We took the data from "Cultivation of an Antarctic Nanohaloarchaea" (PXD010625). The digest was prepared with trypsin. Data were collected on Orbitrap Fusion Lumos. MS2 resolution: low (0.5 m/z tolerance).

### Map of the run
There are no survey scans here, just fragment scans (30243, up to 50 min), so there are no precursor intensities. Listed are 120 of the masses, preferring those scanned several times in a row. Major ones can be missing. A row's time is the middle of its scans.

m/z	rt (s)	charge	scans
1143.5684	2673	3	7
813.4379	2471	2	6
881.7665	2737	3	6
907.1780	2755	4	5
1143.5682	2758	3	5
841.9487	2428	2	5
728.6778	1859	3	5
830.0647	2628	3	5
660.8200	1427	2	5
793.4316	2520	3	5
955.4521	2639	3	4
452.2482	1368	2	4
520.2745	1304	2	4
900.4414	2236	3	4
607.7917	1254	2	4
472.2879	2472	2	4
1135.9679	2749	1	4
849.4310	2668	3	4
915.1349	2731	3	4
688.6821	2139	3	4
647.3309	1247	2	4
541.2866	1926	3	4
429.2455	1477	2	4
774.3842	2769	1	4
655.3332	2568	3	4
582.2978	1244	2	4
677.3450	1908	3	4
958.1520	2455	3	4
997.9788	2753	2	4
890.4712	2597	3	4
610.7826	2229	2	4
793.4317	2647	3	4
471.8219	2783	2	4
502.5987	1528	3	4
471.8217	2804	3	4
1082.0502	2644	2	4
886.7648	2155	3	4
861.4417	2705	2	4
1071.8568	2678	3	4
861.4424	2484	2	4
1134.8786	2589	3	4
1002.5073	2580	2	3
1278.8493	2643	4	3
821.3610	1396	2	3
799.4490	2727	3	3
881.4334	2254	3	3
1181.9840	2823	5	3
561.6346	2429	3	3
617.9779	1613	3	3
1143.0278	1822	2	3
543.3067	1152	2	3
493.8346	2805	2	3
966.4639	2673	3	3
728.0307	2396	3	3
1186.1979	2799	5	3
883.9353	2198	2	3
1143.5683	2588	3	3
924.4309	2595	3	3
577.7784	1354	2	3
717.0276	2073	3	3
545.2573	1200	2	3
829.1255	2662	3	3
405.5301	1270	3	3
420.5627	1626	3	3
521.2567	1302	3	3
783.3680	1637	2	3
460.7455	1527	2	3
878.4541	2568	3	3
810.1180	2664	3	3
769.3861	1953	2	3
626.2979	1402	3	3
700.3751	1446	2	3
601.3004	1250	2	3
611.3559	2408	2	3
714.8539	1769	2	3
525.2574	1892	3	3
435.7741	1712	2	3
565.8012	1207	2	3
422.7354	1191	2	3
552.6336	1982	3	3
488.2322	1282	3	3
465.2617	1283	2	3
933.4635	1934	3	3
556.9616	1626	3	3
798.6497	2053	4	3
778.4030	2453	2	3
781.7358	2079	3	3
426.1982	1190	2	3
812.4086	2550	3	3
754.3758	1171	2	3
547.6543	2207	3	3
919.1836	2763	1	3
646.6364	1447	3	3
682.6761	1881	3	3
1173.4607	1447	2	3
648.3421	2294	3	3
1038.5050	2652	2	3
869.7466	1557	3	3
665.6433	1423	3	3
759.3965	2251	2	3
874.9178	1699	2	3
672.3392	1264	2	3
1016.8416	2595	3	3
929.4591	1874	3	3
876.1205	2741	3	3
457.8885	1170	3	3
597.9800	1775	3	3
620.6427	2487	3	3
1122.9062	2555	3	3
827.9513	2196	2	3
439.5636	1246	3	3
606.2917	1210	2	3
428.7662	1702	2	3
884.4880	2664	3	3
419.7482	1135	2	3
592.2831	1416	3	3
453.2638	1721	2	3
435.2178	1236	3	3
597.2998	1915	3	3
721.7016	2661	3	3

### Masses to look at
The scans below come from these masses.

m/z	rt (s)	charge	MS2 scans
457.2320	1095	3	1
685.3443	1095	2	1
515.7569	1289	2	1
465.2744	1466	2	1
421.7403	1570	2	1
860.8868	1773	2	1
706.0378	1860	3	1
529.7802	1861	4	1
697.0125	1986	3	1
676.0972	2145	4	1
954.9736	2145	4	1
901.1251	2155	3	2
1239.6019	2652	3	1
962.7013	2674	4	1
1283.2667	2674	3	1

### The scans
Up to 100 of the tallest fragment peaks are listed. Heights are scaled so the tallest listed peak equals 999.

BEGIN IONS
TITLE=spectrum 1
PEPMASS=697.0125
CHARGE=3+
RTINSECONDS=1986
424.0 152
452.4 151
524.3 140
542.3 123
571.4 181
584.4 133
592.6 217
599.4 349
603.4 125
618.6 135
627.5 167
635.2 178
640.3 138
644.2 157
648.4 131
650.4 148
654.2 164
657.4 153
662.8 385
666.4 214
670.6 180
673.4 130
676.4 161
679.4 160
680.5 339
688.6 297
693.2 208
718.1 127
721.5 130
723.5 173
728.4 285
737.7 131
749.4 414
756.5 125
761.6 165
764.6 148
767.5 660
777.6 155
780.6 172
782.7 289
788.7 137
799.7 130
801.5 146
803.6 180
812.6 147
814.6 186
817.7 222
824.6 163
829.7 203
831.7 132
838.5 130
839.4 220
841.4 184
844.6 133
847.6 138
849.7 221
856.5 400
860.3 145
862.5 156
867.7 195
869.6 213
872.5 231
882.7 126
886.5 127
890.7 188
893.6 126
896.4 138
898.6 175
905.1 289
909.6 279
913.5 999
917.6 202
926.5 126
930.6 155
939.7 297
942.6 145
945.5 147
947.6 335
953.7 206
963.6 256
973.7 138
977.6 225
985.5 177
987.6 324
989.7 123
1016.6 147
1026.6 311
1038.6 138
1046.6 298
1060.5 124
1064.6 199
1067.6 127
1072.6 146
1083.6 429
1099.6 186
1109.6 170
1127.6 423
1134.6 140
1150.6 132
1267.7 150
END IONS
Interpretation: not identified

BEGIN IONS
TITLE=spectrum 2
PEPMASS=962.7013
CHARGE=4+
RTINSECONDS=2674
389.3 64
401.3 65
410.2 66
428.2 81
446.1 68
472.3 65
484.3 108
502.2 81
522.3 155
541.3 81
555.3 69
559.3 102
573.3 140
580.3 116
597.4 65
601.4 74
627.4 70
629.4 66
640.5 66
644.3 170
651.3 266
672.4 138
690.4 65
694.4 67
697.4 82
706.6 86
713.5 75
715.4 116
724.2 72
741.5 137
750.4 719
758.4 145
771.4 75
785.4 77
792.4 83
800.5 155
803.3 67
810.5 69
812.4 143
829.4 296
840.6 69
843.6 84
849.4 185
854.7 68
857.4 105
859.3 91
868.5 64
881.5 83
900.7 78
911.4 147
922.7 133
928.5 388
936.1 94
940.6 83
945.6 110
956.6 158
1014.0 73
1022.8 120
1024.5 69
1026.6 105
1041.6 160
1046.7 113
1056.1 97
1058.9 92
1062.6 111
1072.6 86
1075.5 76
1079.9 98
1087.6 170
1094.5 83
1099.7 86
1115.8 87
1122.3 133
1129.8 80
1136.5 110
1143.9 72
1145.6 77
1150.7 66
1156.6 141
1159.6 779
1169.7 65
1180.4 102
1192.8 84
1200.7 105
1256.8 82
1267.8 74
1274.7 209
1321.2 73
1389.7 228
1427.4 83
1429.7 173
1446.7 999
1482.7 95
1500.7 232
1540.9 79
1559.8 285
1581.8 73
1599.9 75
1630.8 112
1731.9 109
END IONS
Interpretation: AEASDVANAVLDGTDAVMLSGETAIGDDPVNVVETMDR [secure, 99%]
Fragment annotation: 522.3 -> y(4); 651.3 -> y(5); 750.4 -> y(6); 849.4 -> y(7); 1062.6 -> y(9); 1159.6 -> y(10); 580.3 -> y(10)^2; 1274.7 -> y(11); 1389.7 -> y(12); 1446.7 -> y(13); 1559.8 -> y(14); 1630.8 -> y(15); 1731.9 -> y(16); 1267.8 -> y(24)^2; 573.3 -> b(6); 644.3 -> b(7); 758.4 -> b(8); 829.4 -> b(9); 928.5 -> b(10); 1041.6 -> b(11); 1156.6 -> b(12); 1429.7 -> b(15); 1500.7 -> b(16); 1599.9 -> b(17); 922.7 -> b(19)^2; 555.3 -> b(6)-18; 911.4 -> b(10)-17; 1024.5 -> b(11)-17; 1482.7 -> b(16)-18; 1581.8 -> b(17)-18; 1192.8 -> b(25)-18^2; 1540.9 -> b(32)-18^2

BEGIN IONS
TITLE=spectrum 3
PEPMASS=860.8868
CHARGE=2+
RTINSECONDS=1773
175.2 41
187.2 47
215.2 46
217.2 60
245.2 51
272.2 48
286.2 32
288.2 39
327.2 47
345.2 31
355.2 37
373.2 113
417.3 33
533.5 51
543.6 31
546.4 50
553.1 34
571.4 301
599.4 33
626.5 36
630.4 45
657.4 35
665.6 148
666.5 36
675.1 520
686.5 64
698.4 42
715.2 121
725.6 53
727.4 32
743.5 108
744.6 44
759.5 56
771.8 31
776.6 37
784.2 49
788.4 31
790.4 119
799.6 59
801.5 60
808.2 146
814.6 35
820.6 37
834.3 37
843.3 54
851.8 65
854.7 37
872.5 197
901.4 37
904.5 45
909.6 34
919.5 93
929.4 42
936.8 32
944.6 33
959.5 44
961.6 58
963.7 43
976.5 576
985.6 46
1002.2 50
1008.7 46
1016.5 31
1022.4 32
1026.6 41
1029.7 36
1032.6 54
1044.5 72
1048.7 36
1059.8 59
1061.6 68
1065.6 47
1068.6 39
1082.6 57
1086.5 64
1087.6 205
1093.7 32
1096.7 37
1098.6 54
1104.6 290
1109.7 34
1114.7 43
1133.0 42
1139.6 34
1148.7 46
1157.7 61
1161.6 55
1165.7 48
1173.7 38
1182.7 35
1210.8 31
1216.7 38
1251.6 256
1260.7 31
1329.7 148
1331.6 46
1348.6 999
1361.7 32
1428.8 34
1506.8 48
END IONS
Interpretation: VDGTPFQGEDEEELR [secure, 99%]
Fragment annotation: 175.2 -> y(1); 288.2 -> y(2); 417.3 -> y(3); 546.4 -> y(4); 790.4 -> y(6); 919.5 -> y(7); 976.5 -> y(8); 1104.6 -> y(9); 1251.6 -> y(10); 1348.6 -> y(11); 675.1 -> y(11)^2; 1506.8 -> y(13); 215.2 -> b(2); 272.2 -> b(3); 373.2 -> b(4); 657.4 -> y(5)-18; 901.4 -> y(7)-18; 959.5 -> y(8)-17; 1086.5 -> y(9)-18; 1087.6 -> y(9)-17; 1331.6 -> y(11)-17; 355.2 -> b(4)-18; 599.4 -> b(6)-18; 727.4 -> b(7)-18; 187.2 -> a(2); 345.2 -> a(4)

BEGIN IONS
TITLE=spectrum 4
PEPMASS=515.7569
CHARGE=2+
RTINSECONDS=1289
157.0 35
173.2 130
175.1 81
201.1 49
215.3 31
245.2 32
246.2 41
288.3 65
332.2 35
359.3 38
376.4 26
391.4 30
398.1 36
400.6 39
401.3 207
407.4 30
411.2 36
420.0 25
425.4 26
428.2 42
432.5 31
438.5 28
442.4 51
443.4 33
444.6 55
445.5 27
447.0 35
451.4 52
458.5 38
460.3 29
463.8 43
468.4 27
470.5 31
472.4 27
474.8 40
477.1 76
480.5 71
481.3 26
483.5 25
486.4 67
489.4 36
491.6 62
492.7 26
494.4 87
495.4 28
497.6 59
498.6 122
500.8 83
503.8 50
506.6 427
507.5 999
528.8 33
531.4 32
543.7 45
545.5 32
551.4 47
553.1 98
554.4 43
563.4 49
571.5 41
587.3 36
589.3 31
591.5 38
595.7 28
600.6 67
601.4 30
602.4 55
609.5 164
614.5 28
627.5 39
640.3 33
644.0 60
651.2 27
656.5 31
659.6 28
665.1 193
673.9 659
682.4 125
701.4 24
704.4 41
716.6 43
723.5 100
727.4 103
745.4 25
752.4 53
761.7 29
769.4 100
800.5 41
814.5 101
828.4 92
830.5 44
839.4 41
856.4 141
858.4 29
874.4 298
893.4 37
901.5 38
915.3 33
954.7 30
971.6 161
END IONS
Interpretation: RFSYQSSR [secure, 99%]
Fragment annotation: 175.1 -> y(1); 640.3 -> y(5); 727.4 -> y(6); 874.4 -> y(7); 554.4 -> b(4); 682.4 -> b(5); 769.4 -> b(6); 856.4 -> b(7); 752.4 -> b(6)-17; 839.4 -> b(7)-17; 828.4 -> a(7); 506.6 -> prec-18^2

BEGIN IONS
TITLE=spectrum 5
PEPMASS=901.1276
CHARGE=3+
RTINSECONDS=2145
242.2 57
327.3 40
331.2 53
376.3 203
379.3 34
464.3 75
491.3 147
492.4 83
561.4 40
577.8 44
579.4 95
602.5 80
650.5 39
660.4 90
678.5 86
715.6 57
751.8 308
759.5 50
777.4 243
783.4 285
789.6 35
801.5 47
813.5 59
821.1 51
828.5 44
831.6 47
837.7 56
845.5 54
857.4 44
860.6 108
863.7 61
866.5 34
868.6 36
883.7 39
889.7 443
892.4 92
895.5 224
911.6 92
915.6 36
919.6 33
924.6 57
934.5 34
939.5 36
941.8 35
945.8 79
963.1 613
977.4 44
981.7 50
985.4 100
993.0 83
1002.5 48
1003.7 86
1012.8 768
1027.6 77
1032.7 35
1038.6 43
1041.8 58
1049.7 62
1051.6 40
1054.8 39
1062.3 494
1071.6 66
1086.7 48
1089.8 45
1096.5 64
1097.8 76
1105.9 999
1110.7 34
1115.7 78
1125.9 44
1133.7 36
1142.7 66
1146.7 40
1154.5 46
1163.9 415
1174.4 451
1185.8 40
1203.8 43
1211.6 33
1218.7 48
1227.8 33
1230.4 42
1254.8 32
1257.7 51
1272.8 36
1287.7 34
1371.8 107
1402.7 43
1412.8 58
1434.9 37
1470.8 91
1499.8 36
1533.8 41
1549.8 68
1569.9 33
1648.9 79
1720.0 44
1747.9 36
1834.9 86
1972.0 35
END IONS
Interpretation: IGAIHSVVFGGFSPEALSGRIDDGGSR [secure, 99%]
Fragment annotation: 376.3 -> y(4); 491.3 -> y(5); 1203.8 -> y(12); 602.5 -> y(12)^2; 715.6 -> y(14)^2; 889.7 -> y(18)^2; 963.1 -> y(19)^2; 1012.8 -> y(20)^2; 1062.3 -> y(21)^2; 1105.9 -> y(22)^2; 1174.4 -> y(23)^2; 783.4 -> y(23)^3; 242.2 -> b(3); 579.4 -> b(6); 678.5 -> b(7); 924.6 -> b(9); 981.7 -> b(10); 1038.6 -> b(11); 1185.8 -> b(12); 1272.8 -> b(13); 1569.9 -> b(16); 1163.9 -> b(23)^2; 1002.5 -> y(10)-17; 1499.8 -> y(15)-17; 1003.7 -> y(20)-18^2; 561.4 -> b(6)-18; 660.4 -> b(7)-18; 327.3 -> a(4); 464.3 -> a(5); 650.5 -> a(7); 1470.8 -> a(15); 895.5 -> prec-18^3

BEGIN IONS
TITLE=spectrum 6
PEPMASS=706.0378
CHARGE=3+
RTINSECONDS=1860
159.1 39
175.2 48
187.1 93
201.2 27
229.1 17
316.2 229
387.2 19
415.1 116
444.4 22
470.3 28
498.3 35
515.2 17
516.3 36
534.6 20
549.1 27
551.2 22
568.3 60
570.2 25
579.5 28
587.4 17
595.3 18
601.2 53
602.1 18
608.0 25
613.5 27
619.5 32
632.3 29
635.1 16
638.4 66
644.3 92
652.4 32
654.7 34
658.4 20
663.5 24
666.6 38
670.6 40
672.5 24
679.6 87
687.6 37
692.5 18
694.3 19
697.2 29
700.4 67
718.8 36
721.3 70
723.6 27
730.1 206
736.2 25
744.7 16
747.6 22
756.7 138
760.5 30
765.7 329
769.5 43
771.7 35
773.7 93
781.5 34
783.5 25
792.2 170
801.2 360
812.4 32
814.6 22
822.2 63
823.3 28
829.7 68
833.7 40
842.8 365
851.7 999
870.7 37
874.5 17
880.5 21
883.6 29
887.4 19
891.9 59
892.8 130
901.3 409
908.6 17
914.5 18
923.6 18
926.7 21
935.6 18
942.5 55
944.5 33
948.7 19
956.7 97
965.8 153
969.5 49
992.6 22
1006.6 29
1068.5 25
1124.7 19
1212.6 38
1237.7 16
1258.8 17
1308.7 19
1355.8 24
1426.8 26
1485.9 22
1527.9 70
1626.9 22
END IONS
Interpretation: DAEVTAATAETLDRVEIRR [secure, 99%]
Fragment annotation: 175.2 -> y(1); 444.4 -> y(3); 672.5 -> y(5); 579.5 -> y(9)^2; 679.6 -> y(11)^2; 730.1 -> y(12)^2; 765.7 -> y(13)^2; 801.2 -> y(14)^2; 851.7 -> y(15)^2; 901.3 -> y(16)^2; 965.8 -> y(17)^2; 187.1 -> b(2); 316.2 -> b(3); 415.1 -> b(4); 516.3 -> b(5); 658.4 -> b(7); 756.7 -> y(13)-18^2; 842.8 -> y(15)-18^2; 956.7 -> y(17)-18^2; 498.3 -> b(5)-18; 812.4 -> b(9)-18; 159.1 -> a(2); 644.3 -> y(17)^3 or y(10)^2; 792.2 -> y(14)-18^2 or y(14)-17^2

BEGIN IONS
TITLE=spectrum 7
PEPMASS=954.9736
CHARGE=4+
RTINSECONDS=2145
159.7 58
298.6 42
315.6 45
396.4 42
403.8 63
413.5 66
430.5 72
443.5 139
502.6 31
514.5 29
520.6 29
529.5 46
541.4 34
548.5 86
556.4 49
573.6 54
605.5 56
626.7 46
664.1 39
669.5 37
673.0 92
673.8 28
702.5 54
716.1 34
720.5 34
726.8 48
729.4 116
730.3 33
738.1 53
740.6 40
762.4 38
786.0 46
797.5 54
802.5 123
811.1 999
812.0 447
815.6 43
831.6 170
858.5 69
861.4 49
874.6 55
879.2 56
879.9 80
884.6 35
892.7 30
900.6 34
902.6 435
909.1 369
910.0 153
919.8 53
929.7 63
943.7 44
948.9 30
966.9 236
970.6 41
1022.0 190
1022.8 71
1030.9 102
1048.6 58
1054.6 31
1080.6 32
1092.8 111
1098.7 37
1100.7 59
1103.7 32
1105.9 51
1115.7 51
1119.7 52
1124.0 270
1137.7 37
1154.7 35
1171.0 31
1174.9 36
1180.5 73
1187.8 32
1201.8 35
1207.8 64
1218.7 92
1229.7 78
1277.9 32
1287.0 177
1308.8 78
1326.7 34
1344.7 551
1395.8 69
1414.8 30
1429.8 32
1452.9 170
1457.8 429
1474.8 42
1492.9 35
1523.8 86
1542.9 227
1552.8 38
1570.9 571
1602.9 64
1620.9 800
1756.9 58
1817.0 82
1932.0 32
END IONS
Interpretation: no reliable match

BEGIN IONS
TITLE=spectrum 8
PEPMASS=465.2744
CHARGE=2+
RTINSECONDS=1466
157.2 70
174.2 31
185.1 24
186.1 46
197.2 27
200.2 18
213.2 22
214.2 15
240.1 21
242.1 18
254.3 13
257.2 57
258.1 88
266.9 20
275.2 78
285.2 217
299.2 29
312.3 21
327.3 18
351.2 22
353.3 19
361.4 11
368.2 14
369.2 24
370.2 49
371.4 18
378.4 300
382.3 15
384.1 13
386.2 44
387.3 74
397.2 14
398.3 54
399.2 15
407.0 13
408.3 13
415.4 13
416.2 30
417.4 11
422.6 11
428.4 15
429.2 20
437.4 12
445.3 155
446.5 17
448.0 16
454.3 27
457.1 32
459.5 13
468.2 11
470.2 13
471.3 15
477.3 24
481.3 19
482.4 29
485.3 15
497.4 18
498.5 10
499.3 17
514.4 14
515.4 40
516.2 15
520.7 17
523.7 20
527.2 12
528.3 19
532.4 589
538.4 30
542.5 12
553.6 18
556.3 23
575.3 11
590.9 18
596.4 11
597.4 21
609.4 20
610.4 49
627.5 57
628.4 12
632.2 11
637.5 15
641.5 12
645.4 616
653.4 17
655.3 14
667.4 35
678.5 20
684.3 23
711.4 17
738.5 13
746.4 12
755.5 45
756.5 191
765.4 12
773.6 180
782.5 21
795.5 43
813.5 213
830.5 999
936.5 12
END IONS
Interpretation: VGQLSGIQK [secure, 99%]
Fragment annotation: 275.2 -> y(2); 445.3 -> y(4); 532.4 -> y(5); 645.4 -> y(6); 773.6 -> y(7); 387.3 -> y(7)^2; 830.5 -> y(8); 157.2 -> b(2); 285.2 -> b(3); 398.3 -> b(4); 515.4 -> y(5)-17; 756.5 -> y(7)-17; 378.4 -> y(7)-18^2; 813.5 -> y(8)-17; 399.2 -> b(4) isotope; 446.5 -> y(4) isotope; 516.2 -> y(5)-17 isotope

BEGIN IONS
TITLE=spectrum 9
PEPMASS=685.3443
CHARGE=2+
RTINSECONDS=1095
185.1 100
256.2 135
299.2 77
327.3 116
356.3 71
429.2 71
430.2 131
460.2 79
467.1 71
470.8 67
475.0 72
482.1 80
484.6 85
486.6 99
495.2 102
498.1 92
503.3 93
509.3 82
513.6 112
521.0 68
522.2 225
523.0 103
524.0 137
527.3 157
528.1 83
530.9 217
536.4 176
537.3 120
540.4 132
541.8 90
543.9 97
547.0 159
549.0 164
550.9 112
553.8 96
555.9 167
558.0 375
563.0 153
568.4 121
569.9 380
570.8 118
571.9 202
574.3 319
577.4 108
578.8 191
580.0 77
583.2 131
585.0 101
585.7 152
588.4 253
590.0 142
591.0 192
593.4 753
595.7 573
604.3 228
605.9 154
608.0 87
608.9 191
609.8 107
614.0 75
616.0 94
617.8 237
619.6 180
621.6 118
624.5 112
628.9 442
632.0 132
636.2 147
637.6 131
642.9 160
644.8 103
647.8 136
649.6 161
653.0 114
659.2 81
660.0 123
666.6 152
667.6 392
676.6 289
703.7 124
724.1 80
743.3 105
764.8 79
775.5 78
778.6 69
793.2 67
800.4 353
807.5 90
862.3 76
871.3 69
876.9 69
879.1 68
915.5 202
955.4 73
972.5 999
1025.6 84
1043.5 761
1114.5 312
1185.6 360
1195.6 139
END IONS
Interpretation: LAAAAGDGSESHKR [secure, 99%]
Fragment annotation: 527.3 -> y(4); 743.3 -> y(6); 800.4 -> y(7); 915.5 -> y(8); 972.5 -> y(9); 1043.5 -> y(10); 1114.5 -> y(11); 558.0 -> y(11)^2; 1185.6 -> y(12); 593.4 -> y(12)^2; 628.9 -> y(13)^2; 185.1 -> b(2); 256.2 -> b(3); 327.3 -> b(4); 1195.6 -> b(13); 509.3 -> y(4)-18; 955.4 -> y(9)-17; 299.2 -> a(4); 676.6 -> prec-18^2

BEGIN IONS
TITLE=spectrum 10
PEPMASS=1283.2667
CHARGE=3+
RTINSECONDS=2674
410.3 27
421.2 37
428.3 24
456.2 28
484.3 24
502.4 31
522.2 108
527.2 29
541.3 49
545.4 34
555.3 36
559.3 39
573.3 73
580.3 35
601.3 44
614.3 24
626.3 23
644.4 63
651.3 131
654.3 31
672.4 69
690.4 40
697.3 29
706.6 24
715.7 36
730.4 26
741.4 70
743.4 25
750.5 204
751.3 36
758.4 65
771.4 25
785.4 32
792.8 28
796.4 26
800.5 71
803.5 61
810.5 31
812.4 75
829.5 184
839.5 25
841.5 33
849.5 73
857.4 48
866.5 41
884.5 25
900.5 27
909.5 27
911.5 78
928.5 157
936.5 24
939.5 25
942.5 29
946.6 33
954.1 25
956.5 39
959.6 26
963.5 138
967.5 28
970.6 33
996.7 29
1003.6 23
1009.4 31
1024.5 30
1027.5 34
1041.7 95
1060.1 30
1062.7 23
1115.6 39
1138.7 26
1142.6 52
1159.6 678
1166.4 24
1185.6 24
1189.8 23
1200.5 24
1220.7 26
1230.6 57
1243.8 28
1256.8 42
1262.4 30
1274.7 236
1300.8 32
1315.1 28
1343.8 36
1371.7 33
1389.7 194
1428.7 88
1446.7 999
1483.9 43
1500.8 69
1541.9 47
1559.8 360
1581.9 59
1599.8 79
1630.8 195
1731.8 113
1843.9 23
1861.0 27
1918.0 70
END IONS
Same neutral mass as scan 2, in a different charge state and at about the same time. The peaks in common include scan 2's y(9), y(10), y(11), y(12), y(13), y(14), y(15) and y(16).
Interpretation: AEASDVANAVLDGTDAVMLSGETAIGDDPVNVVETMDR [secure, 99%]
Fragment annotation: 421.2 -> y(3); 522.2 -> y(4); 651.3 -> y(5); 750.5 -> y(6); 849.5 -> y(7); 963.5 -> y(8); 1062.7 -> y(9); 1159.6 -> y(10); 1274.7 -> y(11); 1389.7 -> y(12); 1446.7 -> y(13); 1559.8 -> y(14); 1630.8 -> y(15); 1731.8 -> y(16); 1861.0 -> y(17); 1918.0 -> y(18); 573.3 -> b(6); 644.4 -> b(7); 758.4 -> b(8); 829.5 -> b(9); 928.5 -> b(10); 1041.7 -> b(11); 1500.8 -> b(16); 1599.8 -> b(17); 1843.9 -> b(19); 1142.6 -> y(10)-17; 1371.7 -> y(12)-18; 1428.7 -> y(13)-18; 456.2 -> b(5)-18; 555.3 -> b(6)-18; 626.3 -> b(7)-18; 812.4 -> b(9)-17; 1024.5 -> b(11)-17; 1581.9 -> b(17)-18; 751.3 -> y(6) isotope

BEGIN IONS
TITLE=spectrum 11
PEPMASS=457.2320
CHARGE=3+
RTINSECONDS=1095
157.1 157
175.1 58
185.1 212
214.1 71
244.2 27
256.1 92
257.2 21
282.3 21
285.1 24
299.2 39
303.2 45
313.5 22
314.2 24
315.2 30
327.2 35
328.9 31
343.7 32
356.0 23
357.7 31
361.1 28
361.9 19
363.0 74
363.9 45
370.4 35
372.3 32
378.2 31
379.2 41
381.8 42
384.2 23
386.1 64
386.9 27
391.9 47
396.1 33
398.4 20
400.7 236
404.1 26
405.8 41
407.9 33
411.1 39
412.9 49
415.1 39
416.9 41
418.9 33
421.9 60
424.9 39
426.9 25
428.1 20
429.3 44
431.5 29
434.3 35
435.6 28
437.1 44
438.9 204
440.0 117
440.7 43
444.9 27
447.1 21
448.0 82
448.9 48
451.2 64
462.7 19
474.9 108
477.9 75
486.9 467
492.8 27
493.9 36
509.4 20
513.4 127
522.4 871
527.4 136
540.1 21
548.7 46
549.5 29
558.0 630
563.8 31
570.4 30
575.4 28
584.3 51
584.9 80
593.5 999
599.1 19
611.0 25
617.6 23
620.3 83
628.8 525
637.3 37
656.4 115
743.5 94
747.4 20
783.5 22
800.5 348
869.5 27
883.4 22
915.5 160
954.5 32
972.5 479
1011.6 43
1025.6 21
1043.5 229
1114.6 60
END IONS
Same neutral mass as scan 9, in a different charge state and at about the same time. Recurring here: scan 9's y(7), y(8), y(9), y(10), y(11), y(11)^2, y(12)^2 and y(13)^2.
Interpretation: LAAAAGDGSESHKR [secure, 99%]
Fragment annotation: 175.1 -> y(1); 303.2 -> y(2); 527.4 -> y(4); 656.4 -> y(5); 743.5 -> y(6); 800.5 -> y(7); 400.7 -> y(7)^2; 915.5 -> y(8); 972.5 -> y(9); 486.9 -> y(9)^2; 1043.5 -> y(10); 522.4 -> y(10)^2; 1114.6 -> y(11); 558.0 -> y(11)^2; 593.5 -> y(12)^2; 628.8 -> y(13)^2; 185.1 -> b(2); 256.1 -> b(3); 327.2 -> b(4); 570.4 -> b(7); 513.4 -> y(10)-18^2; 157.1 -> a(2) or y(1)-18; 620.3 -> y(13)-17^2 or y(13)-18^2

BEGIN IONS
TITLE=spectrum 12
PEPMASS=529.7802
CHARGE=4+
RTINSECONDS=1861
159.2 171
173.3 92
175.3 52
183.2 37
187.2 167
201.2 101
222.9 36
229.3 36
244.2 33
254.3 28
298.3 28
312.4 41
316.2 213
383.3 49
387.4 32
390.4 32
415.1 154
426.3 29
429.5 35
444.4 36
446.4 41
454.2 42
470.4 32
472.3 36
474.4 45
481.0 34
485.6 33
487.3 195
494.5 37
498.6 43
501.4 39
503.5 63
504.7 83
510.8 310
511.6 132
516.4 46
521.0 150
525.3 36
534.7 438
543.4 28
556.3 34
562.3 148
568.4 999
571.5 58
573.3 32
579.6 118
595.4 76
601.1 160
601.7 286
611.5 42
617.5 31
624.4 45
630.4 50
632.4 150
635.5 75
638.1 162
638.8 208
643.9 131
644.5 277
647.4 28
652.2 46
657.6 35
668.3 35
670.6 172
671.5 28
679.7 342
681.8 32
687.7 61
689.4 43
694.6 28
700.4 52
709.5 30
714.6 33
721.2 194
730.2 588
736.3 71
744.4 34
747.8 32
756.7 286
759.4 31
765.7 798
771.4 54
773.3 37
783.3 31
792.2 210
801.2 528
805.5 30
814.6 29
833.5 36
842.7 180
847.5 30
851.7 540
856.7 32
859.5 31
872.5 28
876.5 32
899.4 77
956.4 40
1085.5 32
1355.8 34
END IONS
The same neutral mass as scan 6, in a different charge state and at about the same time. The peaks in common include scan 6's y(1), y(3), y(9)^2, y(11)^2, y(12)^2, y(13)^2, y(14)^2 and y(15)^2.
Interpretation: DAEVTAATAETLDRVEIRR [secure, 99%]
Fragment annotation: 175.3 -> y(1); 444.4 -> y(3); 573.3 -> y(4); 579.6 -> y(9)^2; 643.9 -> y(10)^2; 679.7 -> y(11)^2; 730.2 -> y(12)^2; 487.3 -> y(12)^3; 765.7 -> y(13)^2; 510.8 -> y(13)^3; 801.2 -> y(14)^2; 534.7 -> y(14)^3; 851.7 -> y(15)^2; 568.4 -> y(15)^3; 601.1 -> y(16)^3; 187.2 -> b(2); 316.2 -> b(3); 516.4 -> b(5); 759.4 -> b(8); 670.6 -> y(11)-18^2; 721.2 -> y(12)-18^2; 756.7 -> y(13)-18^2; 792.2 -> y(14)-18^2; 842.7 -> y(15)-18^2; 298.3 -> b(3)-18; 159.2 -> a(2); 415.1 -> b(4) or y(6)^2

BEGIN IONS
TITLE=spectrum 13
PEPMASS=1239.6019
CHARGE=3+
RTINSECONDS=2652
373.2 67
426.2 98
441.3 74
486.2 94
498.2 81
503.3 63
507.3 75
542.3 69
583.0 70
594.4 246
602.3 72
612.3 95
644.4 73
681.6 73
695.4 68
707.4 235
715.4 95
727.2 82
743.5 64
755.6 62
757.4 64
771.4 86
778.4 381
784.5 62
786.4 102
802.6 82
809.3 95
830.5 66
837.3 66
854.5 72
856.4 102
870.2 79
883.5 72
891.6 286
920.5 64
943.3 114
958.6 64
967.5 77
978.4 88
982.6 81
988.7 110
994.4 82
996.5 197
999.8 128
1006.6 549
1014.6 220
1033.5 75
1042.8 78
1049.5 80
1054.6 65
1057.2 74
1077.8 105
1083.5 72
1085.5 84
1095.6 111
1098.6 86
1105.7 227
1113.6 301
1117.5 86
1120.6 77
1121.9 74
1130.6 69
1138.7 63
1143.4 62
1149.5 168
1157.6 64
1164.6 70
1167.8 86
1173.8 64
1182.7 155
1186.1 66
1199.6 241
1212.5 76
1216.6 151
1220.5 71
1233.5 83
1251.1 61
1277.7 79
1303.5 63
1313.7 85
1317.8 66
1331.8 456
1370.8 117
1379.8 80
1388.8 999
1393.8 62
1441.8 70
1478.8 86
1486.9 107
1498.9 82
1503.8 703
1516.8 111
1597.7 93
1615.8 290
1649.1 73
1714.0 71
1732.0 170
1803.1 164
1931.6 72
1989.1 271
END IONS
Interpretation: AGLALDADESAVSMGQVIGEADLDGPEVDIALSNFAR [secure, 99%]
Fragment annotation: 507.3 -> y(4); 594.4 -> y(5); 707.4 -> y(6); 778.4 -> y(7); 891.6 -> y(8); 1006.6 -> y(9); 1105.7 -> y(10); 1331.8 -> y(12); 1388.8 -> y(13); 1503.8 -> y(14); 809.3 -> y(15)^2; 1732.0 -> y(16); 1989.1 -> y(19); 426.2 -> b(5); 612.3 -> b(7); 856.4 -> b(9); 1014.6 -> b(11); 1113.6 -> b(12); 1516.8 -> b(16); 1615.8 -> b(17); 1216.6 -> y(11)-18; 1370.8 -> y(13)-18; 996.5 -> b(11)-18; 1095.6 -> b(12)-18; 1182.7 -> b(13)-18; 1098.6 -> b(23)-18^2; 1313.7 -> y(12)-18 or b(14)-18; 1486.9 -> y(29)-18^2 or y(14)-17

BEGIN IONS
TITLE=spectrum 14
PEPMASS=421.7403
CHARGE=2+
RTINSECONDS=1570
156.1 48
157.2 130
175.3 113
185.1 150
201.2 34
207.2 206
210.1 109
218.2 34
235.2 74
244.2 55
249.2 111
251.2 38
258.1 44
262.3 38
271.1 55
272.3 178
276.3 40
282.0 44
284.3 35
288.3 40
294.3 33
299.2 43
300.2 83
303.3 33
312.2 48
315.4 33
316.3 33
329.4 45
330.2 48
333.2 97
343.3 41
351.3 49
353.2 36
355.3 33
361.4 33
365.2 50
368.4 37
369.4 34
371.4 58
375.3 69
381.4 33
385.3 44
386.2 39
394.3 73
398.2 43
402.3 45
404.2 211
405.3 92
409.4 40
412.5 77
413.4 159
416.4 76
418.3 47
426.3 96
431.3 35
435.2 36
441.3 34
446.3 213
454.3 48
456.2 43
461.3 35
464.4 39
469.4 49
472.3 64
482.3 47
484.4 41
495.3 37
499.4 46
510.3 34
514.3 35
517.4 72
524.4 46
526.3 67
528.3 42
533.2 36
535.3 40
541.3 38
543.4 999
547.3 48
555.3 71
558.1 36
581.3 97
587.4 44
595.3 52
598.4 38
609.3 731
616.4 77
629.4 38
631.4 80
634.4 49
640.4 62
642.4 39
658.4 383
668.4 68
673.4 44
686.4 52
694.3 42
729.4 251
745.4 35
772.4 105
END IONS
Interpretation: LADPASLR [secure, 98%]
Fragment annotation: 175.3 -> y(1); 288.3 -> y(2); 375.3 -> y(3); 446.3 -> y(4); 543.4 -> y(5); 658.4 -> y(6); 729.4 -> y(7); 185.1 -> b(2); 300.2 -> b(3); 555.3 -> b(6); 668.4 -> b(7); 272.3 -> a(3); 157.2 -> a(2) or y(1)-18

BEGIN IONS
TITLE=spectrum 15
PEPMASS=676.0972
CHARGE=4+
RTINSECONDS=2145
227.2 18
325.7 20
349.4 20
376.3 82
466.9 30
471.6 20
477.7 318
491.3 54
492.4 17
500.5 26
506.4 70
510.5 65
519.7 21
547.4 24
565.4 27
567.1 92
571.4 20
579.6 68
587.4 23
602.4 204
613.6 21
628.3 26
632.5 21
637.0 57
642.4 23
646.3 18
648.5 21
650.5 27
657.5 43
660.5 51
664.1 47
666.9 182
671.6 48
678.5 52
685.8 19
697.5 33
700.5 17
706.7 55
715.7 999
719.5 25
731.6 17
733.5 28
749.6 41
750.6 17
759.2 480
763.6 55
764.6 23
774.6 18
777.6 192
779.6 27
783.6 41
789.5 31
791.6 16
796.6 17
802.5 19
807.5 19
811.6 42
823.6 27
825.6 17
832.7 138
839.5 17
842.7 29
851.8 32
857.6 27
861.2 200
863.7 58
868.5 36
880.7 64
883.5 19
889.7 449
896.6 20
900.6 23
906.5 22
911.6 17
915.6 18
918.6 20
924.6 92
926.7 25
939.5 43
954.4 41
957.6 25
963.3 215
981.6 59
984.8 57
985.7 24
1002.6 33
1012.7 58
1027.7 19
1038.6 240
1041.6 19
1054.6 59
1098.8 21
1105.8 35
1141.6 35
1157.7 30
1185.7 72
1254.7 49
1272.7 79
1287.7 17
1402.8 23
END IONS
The same neutral mass as scan 5, at another charge and at about the same time. The peaks in common include that scan's b(13), y(4), y(12)^2, y(14)^2, y(18)^2, y(19)^2, y(20)^2 and y(22)^2.
Interpretation: IGAIHSVVFGGFSPEALSGRIDDGGSR [secure, 99%]
Fragment annotation: 376.3 -> y(4); 719.5 -> y(7); 567.1 -> y(11)^2; 602.4 -> y(12)^2; 666.9 -> y(13)^2; 715.7 -> y(14)^2; 477.7 -> y(14)^3; 759.2 -> y(15)^2; 832.7 -> y(16)^2; 861.2 -> y(17)^2; 889.7 -> y(18)^2; 963.3 -> y(19)^2; 1012.7 -> y(20)^2; 1105.8 -> y(22)^2; 678.5 -> b(7); 777.6 -> b(8); 924.6 -> b(9); 981.6 -> b(10); 1038.6 -> b(11); 1272.7 -> b(13); 1002.6 -> y(10)-17; 660.5 -> b(7)-18; 906.5 -> b(9)-18; 1254.7 -> b(13)-18; 650.5 -> a(7)

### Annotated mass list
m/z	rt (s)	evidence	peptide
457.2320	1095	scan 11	LAAAAGDGSESHKR
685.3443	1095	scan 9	LAAAAGDGSESHKR
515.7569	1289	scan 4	RFSYQSSR
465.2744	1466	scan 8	VGQLSGIQK
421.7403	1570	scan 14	LADPASLR
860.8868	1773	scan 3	VDGTPFQGEDEEELR
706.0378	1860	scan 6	DAEVTAATAETLDRVEIRR
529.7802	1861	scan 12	DAEVTAATAETLDRVEIRR
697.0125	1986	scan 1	unknown
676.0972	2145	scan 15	IGAIHSVVFGGFSPEALSGRIDDGGSR
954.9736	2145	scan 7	unknown
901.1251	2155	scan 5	IGAIHSVVFGGFSPEALSGRIDDGGSR
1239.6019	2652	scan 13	AGLALDADESAVSMGQVIGEADLDGPEVDIALSNFAR
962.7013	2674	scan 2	AEASDVANAVLDGTDAVMLSGETAIGDDPVNVVETMDR
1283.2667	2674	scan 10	AEASDVANAVLDGTDAVMLSGETAIGDDPVNVVETMDR